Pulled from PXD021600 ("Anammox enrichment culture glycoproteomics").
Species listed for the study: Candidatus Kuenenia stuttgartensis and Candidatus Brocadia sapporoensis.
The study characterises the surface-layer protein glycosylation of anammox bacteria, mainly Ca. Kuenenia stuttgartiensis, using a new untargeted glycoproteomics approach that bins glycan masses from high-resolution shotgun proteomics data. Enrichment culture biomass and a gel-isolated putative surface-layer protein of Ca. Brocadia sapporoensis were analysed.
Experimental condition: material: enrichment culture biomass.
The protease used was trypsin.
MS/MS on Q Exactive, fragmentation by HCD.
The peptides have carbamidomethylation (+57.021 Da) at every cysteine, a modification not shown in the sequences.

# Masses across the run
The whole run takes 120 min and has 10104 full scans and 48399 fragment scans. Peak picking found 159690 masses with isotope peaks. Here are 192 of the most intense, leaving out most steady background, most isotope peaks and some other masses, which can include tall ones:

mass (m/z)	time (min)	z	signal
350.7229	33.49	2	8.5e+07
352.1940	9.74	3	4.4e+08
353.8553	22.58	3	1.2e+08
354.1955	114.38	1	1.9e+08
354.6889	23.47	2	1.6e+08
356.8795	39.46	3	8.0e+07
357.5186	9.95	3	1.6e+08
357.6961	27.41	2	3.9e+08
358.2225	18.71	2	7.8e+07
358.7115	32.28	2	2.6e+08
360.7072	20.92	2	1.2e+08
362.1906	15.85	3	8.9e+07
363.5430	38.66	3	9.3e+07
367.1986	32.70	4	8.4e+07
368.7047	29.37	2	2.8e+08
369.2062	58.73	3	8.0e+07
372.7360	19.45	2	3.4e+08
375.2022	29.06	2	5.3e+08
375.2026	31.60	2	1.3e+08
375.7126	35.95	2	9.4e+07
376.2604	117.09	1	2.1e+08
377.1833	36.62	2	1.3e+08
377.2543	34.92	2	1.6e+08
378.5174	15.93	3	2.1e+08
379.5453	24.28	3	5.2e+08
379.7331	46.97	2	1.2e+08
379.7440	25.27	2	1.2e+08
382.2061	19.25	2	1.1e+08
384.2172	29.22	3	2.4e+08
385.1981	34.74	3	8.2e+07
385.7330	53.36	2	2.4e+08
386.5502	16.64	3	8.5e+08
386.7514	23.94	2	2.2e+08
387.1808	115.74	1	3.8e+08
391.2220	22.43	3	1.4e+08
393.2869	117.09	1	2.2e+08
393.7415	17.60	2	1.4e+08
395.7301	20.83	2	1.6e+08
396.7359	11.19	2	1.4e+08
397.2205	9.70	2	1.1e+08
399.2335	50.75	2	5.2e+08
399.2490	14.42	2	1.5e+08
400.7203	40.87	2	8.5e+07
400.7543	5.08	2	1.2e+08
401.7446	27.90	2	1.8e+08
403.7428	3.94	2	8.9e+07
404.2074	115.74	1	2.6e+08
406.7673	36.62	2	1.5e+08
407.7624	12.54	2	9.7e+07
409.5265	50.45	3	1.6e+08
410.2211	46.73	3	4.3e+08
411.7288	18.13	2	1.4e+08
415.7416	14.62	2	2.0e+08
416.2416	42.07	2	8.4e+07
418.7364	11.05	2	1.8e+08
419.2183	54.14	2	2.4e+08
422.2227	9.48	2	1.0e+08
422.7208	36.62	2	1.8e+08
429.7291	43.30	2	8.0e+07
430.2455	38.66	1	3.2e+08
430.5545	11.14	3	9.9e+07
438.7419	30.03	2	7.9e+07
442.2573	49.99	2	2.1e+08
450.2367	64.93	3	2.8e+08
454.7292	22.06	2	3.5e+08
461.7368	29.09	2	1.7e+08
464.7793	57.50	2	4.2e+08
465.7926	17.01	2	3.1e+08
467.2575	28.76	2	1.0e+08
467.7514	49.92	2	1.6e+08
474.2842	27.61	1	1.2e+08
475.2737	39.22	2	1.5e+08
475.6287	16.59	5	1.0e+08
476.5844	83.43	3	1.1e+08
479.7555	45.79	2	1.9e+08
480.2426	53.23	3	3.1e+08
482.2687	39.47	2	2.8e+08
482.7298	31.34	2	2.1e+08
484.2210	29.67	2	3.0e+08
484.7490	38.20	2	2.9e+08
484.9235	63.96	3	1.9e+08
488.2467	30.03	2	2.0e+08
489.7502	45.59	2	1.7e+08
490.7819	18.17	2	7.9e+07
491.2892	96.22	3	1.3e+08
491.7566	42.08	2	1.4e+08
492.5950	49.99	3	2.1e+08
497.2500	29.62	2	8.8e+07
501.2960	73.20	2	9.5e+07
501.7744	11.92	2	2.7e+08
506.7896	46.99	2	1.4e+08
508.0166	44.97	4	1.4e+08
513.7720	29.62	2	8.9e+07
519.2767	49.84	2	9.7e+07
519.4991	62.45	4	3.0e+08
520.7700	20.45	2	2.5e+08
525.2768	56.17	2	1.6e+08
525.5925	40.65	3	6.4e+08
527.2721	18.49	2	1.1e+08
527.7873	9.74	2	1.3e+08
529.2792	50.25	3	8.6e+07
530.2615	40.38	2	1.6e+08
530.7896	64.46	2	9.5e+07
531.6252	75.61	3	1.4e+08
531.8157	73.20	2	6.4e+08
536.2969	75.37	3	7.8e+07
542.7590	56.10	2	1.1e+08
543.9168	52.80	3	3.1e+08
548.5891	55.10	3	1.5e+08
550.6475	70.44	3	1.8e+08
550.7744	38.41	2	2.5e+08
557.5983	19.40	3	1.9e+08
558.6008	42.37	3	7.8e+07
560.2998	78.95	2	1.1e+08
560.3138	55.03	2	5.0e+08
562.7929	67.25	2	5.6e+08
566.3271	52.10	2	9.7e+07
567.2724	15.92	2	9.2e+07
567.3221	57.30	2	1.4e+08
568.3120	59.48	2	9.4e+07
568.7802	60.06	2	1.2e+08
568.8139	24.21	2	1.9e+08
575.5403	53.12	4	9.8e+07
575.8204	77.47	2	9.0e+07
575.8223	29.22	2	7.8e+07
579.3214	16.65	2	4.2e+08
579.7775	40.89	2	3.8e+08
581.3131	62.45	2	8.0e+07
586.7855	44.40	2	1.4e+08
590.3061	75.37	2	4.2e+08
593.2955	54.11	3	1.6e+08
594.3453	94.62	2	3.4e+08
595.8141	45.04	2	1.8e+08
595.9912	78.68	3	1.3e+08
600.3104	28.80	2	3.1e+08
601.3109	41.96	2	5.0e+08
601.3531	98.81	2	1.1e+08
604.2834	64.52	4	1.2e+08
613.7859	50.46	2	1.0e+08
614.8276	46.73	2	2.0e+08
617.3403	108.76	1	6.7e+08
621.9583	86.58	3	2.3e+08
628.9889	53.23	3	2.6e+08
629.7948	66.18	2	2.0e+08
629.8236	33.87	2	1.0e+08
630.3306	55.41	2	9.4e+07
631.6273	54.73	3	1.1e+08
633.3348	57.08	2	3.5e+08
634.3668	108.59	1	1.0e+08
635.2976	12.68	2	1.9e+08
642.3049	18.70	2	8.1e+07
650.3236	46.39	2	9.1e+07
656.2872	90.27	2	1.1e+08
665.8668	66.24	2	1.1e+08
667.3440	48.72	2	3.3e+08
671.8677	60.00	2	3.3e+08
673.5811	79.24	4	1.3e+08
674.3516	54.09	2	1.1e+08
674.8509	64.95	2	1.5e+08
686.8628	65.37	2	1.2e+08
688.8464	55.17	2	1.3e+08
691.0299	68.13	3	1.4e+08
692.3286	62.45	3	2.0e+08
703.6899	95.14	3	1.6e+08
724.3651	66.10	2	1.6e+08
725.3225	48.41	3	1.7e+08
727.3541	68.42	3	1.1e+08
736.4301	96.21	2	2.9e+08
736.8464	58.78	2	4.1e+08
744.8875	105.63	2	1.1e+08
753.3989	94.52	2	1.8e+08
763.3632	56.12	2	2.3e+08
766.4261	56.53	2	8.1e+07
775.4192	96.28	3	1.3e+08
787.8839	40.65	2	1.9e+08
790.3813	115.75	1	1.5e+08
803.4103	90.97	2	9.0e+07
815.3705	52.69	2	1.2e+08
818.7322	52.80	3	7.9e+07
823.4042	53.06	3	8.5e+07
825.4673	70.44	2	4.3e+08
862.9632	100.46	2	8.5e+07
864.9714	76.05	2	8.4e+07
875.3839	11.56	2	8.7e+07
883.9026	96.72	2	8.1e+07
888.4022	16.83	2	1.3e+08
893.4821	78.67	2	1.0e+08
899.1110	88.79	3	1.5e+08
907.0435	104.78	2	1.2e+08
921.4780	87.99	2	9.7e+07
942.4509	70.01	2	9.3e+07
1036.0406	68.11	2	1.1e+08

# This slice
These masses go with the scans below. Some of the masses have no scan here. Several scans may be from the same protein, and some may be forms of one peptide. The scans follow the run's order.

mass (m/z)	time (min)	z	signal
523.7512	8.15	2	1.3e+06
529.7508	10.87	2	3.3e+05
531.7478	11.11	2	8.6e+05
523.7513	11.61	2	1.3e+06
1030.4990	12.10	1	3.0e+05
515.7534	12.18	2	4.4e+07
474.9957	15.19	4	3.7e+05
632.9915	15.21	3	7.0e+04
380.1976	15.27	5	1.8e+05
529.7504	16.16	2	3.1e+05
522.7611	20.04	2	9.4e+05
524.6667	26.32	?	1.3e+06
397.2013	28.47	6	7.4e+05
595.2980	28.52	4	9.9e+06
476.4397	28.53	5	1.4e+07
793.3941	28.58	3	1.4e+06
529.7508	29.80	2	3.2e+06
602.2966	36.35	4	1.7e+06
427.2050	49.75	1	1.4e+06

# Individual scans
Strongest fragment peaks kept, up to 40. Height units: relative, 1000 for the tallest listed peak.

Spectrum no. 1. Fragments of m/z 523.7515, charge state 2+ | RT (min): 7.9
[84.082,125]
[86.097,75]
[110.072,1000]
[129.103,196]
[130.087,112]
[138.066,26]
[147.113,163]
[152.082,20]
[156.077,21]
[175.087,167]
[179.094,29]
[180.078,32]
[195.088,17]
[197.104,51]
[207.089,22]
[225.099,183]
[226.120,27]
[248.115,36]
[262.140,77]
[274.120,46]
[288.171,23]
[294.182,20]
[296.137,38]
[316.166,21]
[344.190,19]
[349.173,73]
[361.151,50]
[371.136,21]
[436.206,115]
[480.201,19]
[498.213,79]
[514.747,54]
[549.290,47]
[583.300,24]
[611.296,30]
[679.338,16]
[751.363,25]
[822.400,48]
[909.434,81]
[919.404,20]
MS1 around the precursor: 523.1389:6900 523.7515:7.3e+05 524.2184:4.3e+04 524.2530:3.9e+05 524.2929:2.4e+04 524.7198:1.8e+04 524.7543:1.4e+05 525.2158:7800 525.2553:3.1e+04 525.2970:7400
Call: HSAW[Oxidation]ISSDK (fairly high, 90%)
From: Nitrite oxidoreductase subunit A (narG, Q1PZD8, Kuenenia stuttgartiensis)
Identified fragments: imm. H at 110.072; y1-H2O at 129.103; b2 at 225.099; y1 at 147.113; imm. K-NH3 at 84.082; y4 at 436.206; y1-NH3 at 130.087; y8 at 909.434; b4 at 498.213; y2 at 262.140; imm. L/I at 86.097; y3 at 349.173; prec-H2O++ at 514.747; a2 at 197.104; SAW[Oxidation] internal at 361.151; y7 at 822.400; y5 at 549.290; AW[Oxidation] internal at 274.120; b3 at 296.137; b5 at 611.296; y6 at 751.363; a5 at 583.300; W[Oxidation]I-CO internal at 288.171; b2-H2O at 207.089; W[Oxidation]I internal at 316.166; b4-H2O at 480.201

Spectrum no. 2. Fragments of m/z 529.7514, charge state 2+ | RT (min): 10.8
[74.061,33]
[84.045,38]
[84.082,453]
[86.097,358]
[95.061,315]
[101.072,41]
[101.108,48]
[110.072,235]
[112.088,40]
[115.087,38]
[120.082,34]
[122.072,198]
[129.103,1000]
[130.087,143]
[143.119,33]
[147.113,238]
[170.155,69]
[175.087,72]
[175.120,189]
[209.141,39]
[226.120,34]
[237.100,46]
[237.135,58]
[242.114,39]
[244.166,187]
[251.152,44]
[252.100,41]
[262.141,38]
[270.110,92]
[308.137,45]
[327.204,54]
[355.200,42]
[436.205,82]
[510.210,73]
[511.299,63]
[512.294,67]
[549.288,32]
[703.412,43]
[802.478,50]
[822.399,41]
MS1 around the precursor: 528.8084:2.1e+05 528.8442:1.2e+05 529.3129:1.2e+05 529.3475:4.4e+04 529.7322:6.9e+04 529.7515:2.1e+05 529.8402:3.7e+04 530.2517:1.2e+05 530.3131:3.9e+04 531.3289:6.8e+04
Compared with scan 1, the neutral mass is about 12.00 Da heavier. Recurring here: that scan's y1, y2, y4 and y5. Shifted by that mass: that scan's b4 to 510.210.
Call: [Formyl]-HSAWISSDK (low, 60%) or [Formyl]-HASWISSDK (very low, 20%) or HS[Formyl]AWISSDK (very low, 5%)
From: Nitrite oxidoreductase subunit A (narG, Q1PZD8, Kuenenia stuttgartiensis), if the peptide is right
Identified fragments for the leading candidate: y1-H2O at 129.103; imm. K-NH3 at 84.082; imm. L/I at 86.097; y1 at 147.113; imm. H at 110.072; y1-NH3 at 130.087; y4 at 436.205; b4 at 510.210; imm. K at 101.108; y2 at 262.141; y5 at 549.288

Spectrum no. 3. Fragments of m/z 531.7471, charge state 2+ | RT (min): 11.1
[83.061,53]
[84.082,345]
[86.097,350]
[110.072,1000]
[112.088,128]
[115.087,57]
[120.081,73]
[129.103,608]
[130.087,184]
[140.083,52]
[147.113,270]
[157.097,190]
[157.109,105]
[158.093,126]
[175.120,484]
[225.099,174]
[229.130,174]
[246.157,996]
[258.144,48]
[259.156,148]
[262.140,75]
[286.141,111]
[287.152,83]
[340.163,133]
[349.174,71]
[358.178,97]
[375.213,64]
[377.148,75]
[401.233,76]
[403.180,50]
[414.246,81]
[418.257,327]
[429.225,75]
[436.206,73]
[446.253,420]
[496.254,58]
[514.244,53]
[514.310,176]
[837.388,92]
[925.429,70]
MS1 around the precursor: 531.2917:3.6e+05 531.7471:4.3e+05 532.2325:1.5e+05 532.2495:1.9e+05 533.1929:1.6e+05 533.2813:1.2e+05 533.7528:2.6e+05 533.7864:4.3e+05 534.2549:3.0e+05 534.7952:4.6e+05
Against scan 1, the neutral mass is about 15.99 Da heavier. The peaks in common include that scan's b2, y1, y2, y3 and y4. Moved by the same mass: that scan's y8 to 925.429.
Call: HSAW[Dioxidation]ISSDK (medium, 70%)
From: Nitrite oxidoreductase subunit A (narG, Q1PZD8, Kuenenia stuttgartiensis), if the peptide is right
Identified fragments: imm. H at 110.072; y1-H2O at 129.103; imm. L/I at 86.097; imm. K-NH3 at 84.082; y1 at 147.113; y1-NH3 at 130.087; b2 at 225.099; SAW[Dioxidation] internal at 377.148; y2 at 262.140; y4 at 436.206; y3 at 349.174; y8 at 925.429

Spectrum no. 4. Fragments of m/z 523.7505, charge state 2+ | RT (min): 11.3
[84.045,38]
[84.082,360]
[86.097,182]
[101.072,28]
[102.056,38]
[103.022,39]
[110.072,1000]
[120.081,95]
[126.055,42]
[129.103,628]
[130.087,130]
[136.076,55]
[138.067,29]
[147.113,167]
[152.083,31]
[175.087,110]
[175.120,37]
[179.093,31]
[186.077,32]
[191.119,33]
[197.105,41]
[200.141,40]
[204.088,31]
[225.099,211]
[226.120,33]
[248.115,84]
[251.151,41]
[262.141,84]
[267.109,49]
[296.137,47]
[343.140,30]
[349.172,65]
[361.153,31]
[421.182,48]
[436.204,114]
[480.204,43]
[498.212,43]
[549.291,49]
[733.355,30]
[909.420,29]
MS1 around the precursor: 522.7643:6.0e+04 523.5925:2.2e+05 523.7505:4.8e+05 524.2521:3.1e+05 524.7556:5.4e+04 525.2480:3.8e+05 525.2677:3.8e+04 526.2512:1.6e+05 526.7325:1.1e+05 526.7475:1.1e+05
Same precursor as scan 1, but 3 min later. Shared peaks include that scan's b2, b3, b4, y1, y2, y3, y4 and y5.
Call: HSAW[Oxidation]ISSDK (fairly high, 90%)
From: Nitrite oxidoreductase subunit A (narG, Q1PZD8, Kuenenia stuttgartiensis)
Identified fragments: imm. H at 110.072; y1-H2O at 129.103; imm. K-NH3 at 84.082; b2 at 225.099; imm. L/I at 86.097; y1 at 147.113; y1-NH3 at 130.087; y4 at 436.204; y2 at 262.141; y3 at 349.172; y5 at 549.291; b3 at 296.137; b4 at 498.212; b4-H2O at 480.204; a2 at 197.105; SAW[Oxidation] internal at 361.153; y6-H2O at 733.355; SAW[Oxidation]-H2O internal at 343.140

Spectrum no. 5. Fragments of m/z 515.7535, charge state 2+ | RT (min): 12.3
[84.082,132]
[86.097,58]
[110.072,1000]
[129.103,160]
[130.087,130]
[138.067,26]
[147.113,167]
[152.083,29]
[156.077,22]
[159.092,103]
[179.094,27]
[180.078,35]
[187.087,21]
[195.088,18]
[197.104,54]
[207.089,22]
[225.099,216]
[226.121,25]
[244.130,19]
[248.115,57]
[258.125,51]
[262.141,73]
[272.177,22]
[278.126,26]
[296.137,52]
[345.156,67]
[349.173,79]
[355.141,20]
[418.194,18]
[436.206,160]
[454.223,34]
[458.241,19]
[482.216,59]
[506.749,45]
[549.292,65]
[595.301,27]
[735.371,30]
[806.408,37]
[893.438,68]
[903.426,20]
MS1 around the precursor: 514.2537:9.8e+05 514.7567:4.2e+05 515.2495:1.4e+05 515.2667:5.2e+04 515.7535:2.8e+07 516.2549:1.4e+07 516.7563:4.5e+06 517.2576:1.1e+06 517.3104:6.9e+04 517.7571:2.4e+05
Relative to scan 4, this peptide measures about 15.99 Da lighter. Shared peaks include that scan's b2, b3, y1, y2, y3, y4 and y5. Moved by the same mass: scan 4's b4 to 482.216.
Call: HSAWISSDK (high, 99%)
From: Nitrite oxidoreductase subunit A (narG, Q1PZD8, Kuenenia stuttgartiensis)
Identified fragments: imm. H at 110.072; b2 at 225.099; y1 at 147.113; y1-H2O at 129.103; y4 at 436.206; imm. K-NH3 at 84.082; y1-NH3 at 130.087; imm. W at 159.092; y3 at 349.173; y2 at 262.141; y8 at 893.438; SAW internal at 345.156; y5 at 549.292; b4 at 482.216; imm. L/I at 86.097; a2 at 197.104; b3 at 296.137; AW internal at 258.125; prec-H2O++ at 506.749; y7 at 806.408; a4 at 454.223; y6 at 735.371; b5 at 595.301; b3-H2O at 278.126; b2-H2O at 207.089; y2-H2O at 244.130; SAWI internal at 458.241; y4-H2O at 418.194

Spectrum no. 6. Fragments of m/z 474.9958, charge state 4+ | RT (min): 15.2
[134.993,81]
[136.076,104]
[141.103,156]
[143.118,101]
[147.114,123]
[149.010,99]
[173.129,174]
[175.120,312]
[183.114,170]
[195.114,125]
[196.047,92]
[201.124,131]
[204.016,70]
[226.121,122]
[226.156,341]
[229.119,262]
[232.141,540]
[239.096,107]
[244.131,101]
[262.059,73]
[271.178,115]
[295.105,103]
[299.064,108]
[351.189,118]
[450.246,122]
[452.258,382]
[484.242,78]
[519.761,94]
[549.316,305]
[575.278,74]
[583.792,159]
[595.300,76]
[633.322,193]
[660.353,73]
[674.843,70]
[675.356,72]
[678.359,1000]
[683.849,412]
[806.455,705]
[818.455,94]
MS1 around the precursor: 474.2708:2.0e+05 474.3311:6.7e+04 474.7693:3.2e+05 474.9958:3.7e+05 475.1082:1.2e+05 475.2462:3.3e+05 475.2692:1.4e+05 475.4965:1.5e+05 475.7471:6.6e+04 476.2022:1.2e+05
Call: ISSDKTVQAHETRPDGR (high, 99%)
From: Nitrite oxidoreductase subunit A (narG, Q1PZD8, Kuenenia stuttgartiensis)
Identified fragments: y2 at 232.141; y12++ at 683.849; y1 at 175.120; y11++ at 633.322; a2 at 173.129; b2-H2O at 183.114; y10++ at 583.792; b2 at 201.124; y6++ at 351.189; y9++ at 519.761; y8++ at 484.242; y16+++ at 595.300; y10-NH3++ at 575.278; y12-H2O++ at 674.843

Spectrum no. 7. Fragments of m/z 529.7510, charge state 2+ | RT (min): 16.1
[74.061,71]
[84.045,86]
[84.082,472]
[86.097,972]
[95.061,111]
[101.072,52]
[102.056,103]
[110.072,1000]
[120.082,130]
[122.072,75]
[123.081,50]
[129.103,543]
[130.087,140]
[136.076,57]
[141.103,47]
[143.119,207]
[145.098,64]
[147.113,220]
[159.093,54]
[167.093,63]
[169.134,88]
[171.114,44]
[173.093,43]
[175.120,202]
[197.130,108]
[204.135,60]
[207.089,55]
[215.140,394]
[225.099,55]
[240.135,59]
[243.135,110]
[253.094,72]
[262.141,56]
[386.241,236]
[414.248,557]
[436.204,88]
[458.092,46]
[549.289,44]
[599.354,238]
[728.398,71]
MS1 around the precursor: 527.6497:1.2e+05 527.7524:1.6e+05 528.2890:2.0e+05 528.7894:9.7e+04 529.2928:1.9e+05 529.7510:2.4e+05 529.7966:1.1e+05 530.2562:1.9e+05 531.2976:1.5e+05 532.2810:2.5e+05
Relative to scan 5, this peptide measures about 27.99 Da heavier. Recurring here: that scan's y1, y2, y4 and y5. Moved by the same mass: that scan's b2 to 253.094.
Call: [Formyl]-HSAWISSDK (low, 50%) or HS[Formyl]AWISSDK (very low, 15%)
Too few site-determining ions to place the modification firmly.
From: Nitrite oxidoreductase subunit A (narG, Q1PZD8, Kuenenia stuttgartiensis), if the peptide is right
Identified fragments for the leading candidate: imm. H at 110.072; imm. L/I at 86.097; y1-H2O at 129.103; imm. K-NH3 at 84.082; y1 at 147.113; y1-NH3 at 130.087; y4 at 436.204; b2 at 253.094; y2 at 262.141; a2 at 225.099; imm. W at 159.093; y5 at 549.289

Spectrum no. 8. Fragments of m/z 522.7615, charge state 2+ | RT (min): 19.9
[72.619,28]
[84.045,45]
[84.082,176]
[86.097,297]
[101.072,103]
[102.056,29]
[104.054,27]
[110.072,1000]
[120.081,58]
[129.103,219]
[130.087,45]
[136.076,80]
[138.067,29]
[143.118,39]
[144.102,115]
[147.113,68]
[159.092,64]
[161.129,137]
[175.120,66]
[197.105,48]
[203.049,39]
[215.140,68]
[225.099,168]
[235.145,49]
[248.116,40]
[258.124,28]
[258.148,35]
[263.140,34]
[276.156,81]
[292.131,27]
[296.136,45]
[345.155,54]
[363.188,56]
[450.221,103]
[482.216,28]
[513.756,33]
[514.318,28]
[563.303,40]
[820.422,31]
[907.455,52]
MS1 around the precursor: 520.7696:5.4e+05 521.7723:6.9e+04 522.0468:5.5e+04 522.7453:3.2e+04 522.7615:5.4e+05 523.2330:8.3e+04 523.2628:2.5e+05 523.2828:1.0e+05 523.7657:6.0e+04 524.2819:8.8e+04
Call: no peptide assigned

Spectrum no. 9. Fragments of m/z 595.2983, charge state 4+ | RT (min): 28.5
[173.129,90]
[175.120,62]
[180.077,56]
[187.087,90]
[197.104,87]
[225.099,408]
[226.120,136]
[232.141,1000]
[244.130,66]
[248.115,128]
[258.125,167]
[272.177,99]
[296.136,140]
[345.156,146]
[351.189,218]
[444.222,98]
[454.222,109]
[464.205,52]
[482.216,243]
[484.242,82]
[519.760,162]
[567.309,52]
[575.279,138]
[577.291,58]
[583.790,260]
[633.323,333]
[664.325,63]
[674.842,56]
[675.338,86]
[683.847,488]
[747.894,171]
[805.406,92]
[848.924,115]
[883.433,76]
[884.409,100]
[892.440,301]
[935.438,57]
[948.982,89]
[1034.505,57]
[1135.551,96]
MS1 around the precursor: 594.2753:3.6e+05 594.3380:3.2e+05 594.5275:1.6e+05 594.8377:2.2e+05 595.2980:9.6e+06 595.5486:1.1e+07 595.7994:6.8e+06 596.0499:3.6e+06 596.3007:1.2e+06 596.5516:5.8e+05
Against scan 6, this peptide measures about 481.21 Da heavier. The peaks in common include that scan's y1, y2, y6++, y8++, y9++, y10++, y11++ and y12++.
Call: HSAWISSDKTVQAHETRPDGR (high, 99%)
From: Nitrite oxidoreductase subunit A (narG, Q1PZD8, Kuenenia stuttgartiensis)
Identified fragments: y2 at 232.141; y12++ at 683.847; b2 at 225.099; y11++ at 633.323; y16++ at 892.440; y10++ at 583.790; b4 at 482.216; y6++ at 351.189; y13++ at 747.894; AW internal at 258.125; y9++ at 519.760; SAW internal at 345.156; b3 at 296.136; y10-NH3++ at 575.279; y15++ at 848.924; a4 at 454.222; y4 at 444.222; y14++ at 805.406; y17++ at 948.982; a2 at 197.104; y12-NH3++ at 675.338; y8++ at 484.242; y16-H2O++ at 883.433; DK internal at 244.130; b6-H2O at 664.325; y1 at 175.120; b5-H2O at 577.291; y12-H2O++ at 674.842; b4-H2O at 464.205

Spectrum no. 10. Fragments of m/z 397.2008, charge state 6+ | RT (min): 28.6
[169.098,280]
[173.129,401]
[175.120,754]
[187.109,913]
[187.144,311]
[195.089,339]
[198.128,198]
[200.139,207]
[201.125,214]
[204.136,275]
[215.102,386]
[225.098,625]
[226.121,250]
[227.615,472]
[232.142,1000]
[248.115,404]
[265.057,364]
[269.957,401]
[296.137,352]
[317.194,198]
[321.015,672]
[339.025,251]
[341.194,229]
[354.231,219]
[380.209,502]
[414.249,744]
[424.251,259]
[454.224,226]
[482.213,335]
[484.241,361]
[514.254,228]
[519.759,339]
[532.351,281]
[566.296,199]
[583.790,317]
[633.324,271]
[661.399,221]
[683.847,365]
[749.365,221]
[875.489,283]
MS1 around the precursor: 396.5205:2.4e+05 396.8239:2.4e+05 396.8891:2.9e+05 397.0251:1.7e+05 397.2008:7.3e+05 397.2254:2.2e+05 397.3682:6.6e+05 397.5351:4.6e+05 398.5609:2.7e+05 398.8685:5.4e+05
Same neutral mass as scan 9, in a different charge state and at about the same time. Recurring here: scan 9's b4, y1, y2, y8++, y9++, y10++, y11++ and y12++.
Call: HSAWISSDKTVQAHETRPDGR (high, 99%)
From: Nitrite oxidoreductase subunit A (narG, Q1PZD8, Kuenenia stuttgartiensis)
Identified fragments: y2 at 232.142; y1 at 175.120; b2 at 225.098; y12++ at 683.847; y8++ at 484.241; b3 at 296.137; y9++ at 519.759; b4 at 482.213; y10++ at 583.790; y11++ at 633.324; a4 at 454.224

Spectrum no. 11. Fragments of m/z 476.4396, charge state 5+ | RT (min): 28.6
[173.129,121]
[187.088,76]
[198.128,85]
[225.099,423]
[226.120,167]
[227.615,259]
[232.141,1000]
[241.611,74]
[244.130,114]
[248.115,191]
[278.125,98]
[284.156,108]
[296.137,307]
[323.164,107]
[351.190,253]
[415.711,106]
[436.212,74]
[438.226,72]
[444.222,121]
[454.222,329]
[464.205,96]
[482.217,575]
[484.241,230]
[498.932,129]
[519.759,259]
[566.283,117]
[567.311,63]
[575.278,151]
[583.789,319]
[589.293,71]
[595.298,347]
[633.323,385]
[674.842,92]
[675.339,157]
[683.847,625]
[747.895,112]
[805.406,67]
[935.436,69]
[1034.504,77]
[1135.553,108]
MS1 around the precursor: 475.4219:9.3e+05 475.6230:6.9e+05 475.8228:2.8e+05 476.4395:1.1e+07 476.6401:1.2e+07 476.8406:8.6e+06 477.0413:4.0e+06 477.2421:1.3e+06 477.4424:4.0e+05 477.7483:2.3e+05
Same neutral mass as scan 10, at another charge and at about the same time. The peaks in common include scan 10's b3, b4, y2, y8++, y9++, y10++, y11++ and y12++.
Call: HSAWISSDKTVQAHETRPDGR (high, 99%)
From: Nitrite oxidoreductase subunit A (narG, Q1PZD8, Kuenenia stuttgartiensis)
Identified fragments: y2 at 232.141; y12++ at 683.847; b4 at 482.217; b2 at 225.099; y11++ at 633.323; b5 at 595.298; a4 at 454.222; y10++ at 583.789; b3 at 296.137; y9++ at 519.759; y6++ at 351.190; y8++ at 484.241; y12-NH3++ at 675.339; y10-NH3++ at 575.278; y13+++ at 498.932; y4 at 444.222; y15+++ at 566.283; DK internal at 244.130; y13++ at 747.895; y8+++ at 323.164; y7++ at 415.711; b3-H2O at 278.125; b4-H2O at 464.205; y12-H2O++ at 674.842; b4++ at 241.611; y14++ at 805.406

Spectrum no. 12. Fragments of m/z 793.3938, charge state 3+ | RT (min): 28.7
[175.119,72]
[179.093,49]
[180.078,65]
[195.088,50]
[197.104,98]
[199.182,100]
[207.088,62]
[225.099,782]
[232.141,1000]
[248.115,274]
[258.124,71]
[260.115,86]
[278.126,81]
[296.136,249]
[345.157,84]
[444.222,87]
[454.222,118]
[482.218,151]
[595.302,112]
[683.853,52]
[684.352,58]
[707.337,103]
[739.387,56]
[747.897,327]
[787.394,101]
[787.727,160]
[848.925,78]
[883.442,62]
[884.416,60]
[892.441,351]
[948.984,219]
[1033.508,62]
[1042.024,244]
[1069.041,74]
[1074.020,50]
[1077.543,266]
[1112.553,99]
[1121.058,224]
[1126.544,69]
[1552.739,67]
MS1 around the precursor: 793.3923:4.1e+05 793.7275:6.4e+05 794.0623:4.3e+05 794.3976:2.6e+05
The same neutral mass as scan 10, in a different charge state and at about the same time. The peaks in common include scan 10's b2, b3, b4, y1, y2 and y12++.
Call: HSAWISSDKTVQAHETRPDGR (high, 99%)
From: Nitrite oxidoreductase subunit A (narG, Q1PZD8, Kuenenia stuttgartiensis)
Identified fragments: y2 at 232.141; b2 at 225.099; y16++ at 892.441; y13++ at 747.897; y19++ at 1077.543; b3 at 296.136; y18++ at 1042.024; y20++ at 1121.058; y17++ at 948.984; prec-NH3+++ at 787.727; b4 at 482.218; a4 at 454.222; b5 at 595.302; prec-H2O+++ at 787.394; y20-NH3++ at 1112.553; a2 at 197.104; y4 at 444.222; SAW internal at 345.157; b3-H2O at 278.126; y15++ at 848.925; y1 at 175.119; AW internal at 258.124; b2-H2O at 207.088; y16-H2O++ at 883.442; y18-NH3++ at 1033.508; y6-NH3 at 684.352; y13-NH3++ at 739.387; y12++ at 683.853; b19++ at 1074.020

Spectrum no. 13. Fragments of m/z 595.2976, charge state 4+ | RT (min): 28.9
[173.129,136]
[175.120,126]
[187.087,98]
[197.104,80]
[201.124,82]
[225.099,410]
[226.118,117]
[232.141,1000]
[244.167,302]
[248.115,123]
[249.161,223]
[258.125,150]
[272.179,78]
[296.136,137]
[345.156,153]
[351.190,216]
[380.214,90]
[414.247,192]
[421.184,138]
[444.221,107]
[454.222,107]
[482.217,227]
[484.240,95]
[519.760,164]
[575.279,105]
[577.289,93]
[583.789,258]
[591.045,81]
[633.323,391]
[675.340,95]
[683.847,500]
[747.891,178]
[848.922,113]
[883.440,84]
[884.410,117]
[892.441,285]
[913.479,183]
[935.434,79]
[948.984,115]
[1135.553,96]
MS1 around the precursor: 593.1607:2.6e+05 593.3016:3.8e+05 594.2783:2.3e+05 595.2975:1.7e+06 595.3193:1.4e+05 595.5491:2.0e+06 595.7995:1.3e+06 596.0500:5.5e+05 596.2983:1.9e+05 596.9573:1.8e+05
The same neutral mass as scan 10, in a different charge state and at about the same time. Shared peaks include scan 10's b4, y1, y2, y8++, y9++, y10++, y11++ and y12++.
Call: HSAWISSDKTVQAHETRPDGR (high, 99%)
From: Nitrite oxidoreductase subunit A (narG, Q1PZD8, Kuenenia stuttgartiensis)
Identified fragments: y2 at 232.141; y12++ at 683.847; b2 at 225.099; y11++ at 633.323; y16++ at 892.441; y10++ at 583.789; b4 at 482.217; y6++ at 351.190; y13++ at 747.891; y9++ at 519.760; SAW internal at 345.156; AW internal at 258.125; b3 at 296.136; IS-CO internal at 173.129; y1 at 175.120; y17++ at 948.984; y15++ at 848.922; a4 at 454.222; y4 at 444.221; y10-NH3++ at 575.279; y8++ at 484.240; y12-NH3++ at 675.340; b5-H2O at 577.289; y16-H2O++ at 883.440; IS internal at 201.124; prec-NH3++++ at 591.045; a2 at 197.104

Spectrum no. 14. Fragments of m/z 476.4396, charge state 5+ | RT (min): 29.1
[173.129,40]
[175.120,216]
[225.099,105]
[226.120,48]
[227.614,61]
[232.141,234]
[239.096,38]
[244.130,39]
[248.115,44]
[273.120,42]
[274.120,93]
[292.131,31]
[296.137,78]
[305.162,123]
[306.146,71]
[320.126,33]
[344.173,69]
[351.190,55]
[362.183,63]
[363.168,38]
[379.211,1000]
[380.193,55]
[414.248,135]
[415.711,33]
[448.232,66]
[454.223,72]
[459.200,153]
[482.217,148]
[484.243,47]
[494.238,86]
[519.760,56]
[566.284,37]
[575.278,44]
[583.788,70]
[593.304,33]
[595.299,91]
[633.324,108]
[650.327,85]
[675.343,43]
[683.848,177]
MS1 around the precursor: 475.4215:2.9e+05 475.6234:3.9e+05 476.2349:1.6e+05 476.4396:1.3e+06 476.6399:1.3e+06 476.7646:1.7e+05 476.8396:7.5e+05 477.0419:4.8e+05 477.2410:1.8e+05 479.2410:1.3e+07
The same precursor as scan 11 and at about the same time. Recurring here: scan 11's y6++, y7++, y8++, y9++, y10++, y11++, y12++ and y15+++.
Call: HSAWISSDKTVQAHETRPDGR (high, 99%)
From: Nitrite oxidoreductase subunit A (narG, Q1PZD8, Kuenenia stuttgartiensis)
Identified fragments: y2 at 232.141; y1 at 175.120; y12++ at 683.848; b4 at 482.217; y11++ at 633.324; b2 at 225.099; b5 at 595.299; b3 at 296.137; a4 at 454.223; y10++ at 583.788; y9++ at 519.760; y6++ at 351.190; y8++ at 484.243; y10-NH3++ at 575.278; y15+++ at 566.284; y7++ at 415.711

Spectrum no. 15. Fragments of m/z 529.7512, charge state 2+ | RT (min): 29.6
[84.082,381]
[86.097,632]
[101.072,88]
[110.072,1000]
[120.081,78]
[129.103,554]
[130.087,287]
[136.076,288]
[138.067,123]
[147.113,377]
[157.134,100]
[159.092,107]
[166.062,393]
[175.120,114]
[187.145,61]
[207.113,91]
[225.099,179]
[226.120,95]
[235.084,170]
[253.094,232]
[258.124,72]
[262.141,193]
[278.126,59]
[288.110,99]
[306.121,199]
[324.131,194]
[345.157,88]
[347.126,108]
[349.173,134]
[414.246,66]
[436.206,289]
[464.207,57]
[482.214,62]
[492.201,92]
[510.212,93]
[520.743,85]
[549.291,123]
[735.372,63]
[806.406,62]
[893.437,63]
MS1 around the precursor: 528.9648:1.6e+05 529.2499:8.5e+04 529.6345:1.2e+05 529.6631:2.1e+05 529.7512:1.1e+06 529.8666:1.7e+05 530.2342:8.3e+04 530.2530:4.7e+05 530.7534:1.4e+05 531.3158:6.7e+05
Compared with scan 5, this peptide measures about 28.00 Da heavier. Shared peaks include scan 5's y1, y2, y3, y4, y5, y6, y7 and y8. Shifted by that mass: that scan's b2 to 253.094, b3 to 324.131, b4 to 510.212.
Call: [Formyl]-HSAWISSDK (fairly high, 90%)
From: Nitrite oxidoreductase subunit A (narG, Q1PZD8, Kuenenia stuttgartiensis)
Identified fragments: imm. H at 110.072; imm. L/I at 86.097; y1-H2O at 129.103; b1 at 166.062; imm. K-NH3 at 84.082; y1 at 147.113; y4 at 436.206; y1-NH3 at 130.087; b2 at 253.094; b3-H2O at 306.121; b3 at 324.131; y2 at 262.141; a2 at 225.099; b2-H2O at 235.084; y3 at 349.173; a1 at 138.067; y5 at 549.291; imm. W at 159.092; b4 at 510.212; b4-H2O at 492.201; SAW internal at 345.157; prec-H2O++ at 520.743; AW internal at 258.124; y6 at 735.372; y8 at 893.437; a4 at 482.214; y7 at 806.406

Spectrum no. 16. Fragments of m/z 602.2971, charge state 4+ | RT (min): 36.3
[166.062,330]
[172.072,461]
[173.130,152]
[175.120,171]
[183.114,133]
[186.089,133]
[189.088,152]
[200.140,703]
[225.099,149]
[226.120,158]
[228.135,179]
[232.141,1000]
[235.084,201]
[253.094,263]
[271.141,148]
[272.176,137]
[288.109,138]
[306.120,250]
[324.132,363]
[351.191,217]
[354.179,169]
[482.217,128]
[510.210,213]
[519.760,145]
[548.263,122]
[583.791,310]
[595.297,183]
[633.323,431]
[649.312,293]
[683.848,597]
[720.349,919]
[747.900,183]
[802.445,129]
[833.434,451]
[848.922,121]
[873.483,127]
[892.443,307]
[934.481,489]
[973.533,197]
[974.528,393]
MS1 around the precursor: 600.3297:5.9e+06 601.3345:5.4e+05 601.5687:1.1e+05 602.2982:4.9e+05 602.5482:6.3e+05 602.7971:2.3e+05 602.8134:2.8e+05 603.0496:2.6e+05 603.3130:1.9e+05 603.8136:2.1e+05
Relative to scan 9, this peptide measures about 28.00 Da heavier. The peaks in common include scan 9's y6++, y9++, y10++, y11++, y12++, y13++, y15++ and y16++. Shifted by that mass: scan 9's b2 to 253.094, b3 to 324.132, b4 to 510.210.
Call: [Formyl]-HSAWISSDKTVQAHETRPDGR (medium, 80%) or HS[Formyl]AWISSDKTVQAHETRPDGR (very low, 5%)
Too few site-determining ions to place the modification firmly.
From: Nitrite oxidoreductase subunit A (narG, Q1PZD8, Kuenenia stuttgartiensis)
Identified fragments for the leading candidate: y2 at 232.141; b13++ at 720.349; VQ-CO internal at 200.140; y12++ at 683.848; y11++ at 633.323; b3 at 324.132; b1 at 166.062; y10++ at 583.791; y16++ at 892.443; b2 at 253.094; b3-H2O at 306.120; y6++ at 351.191; b4 at 510.210; b2-H2O at 235.084; y16+++ at 595.297; y13++ at 747.900; VQ internal at 228.135; y1 at 175.120; a2 at 225.099; y9++ at 519.760; a4 at 482.217; y15++ at 848.922

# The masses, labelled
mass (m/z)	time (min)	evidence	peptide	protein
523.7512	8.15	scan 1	HSAW[Oxidation]ISSDK	narG
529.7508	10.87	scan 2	[Formyl]-HSAWISSDK (uncertain)	narG, if the peptide is right
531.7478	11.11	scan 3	HSAW[Dioxidation]ISSDK (uncertain)	narG, if the peptide is right
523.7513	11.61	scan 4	HSAW[Oxidation]ISSDK	narG
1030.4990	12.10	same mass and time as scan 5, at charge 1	HSAWISSDK	narG
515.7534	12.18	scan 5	HSAWISSDK	narG
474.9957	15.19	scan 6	ISSDKTVQAHETRPDGR	narG
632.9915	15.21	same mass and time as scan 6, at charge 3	ISSDKTVQAHETRPDGR	narG
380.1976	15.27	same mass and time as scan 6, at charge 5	ISSDKTVQAHETRPDGR	narG
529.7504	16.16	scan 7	[Formyl]-HSAWISSDK (uncertain)	narG, if the peptide is right
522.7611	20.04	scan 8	unassigned	-
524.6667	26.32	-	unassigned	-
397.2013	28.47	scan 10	HSAWISSDKTVQAHETRPDGR	narG
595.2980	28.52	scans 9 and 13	HSAWISSDKTVQAHETRPDGR	narG
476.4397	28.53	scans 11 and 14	HSAWISSDKTVQAHETRPDGR	narG
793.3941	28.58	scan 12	HSAWISSDKTVQAHETRPDGR	narG
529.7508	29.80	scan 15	[Formyl]-HSAWISSDK	narG
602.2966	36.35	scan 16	[Formyl]-HSAWISSDKTVQAHETRPDGR (site uncertain)	narG
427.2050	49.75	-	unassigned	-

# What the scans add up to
- Scans 1, 4, 5, 6, 9, 10, 11, 12, 13, 14, 15 and 16: 3 peptides of Nitrite oxidoreductase subunit A (narG, Q1PZD8, Kuenenia stuttgartiensis). These scans cover residues 1020-1040 of its 1148 residues. Scans 2, 3 and 7 may belong here too.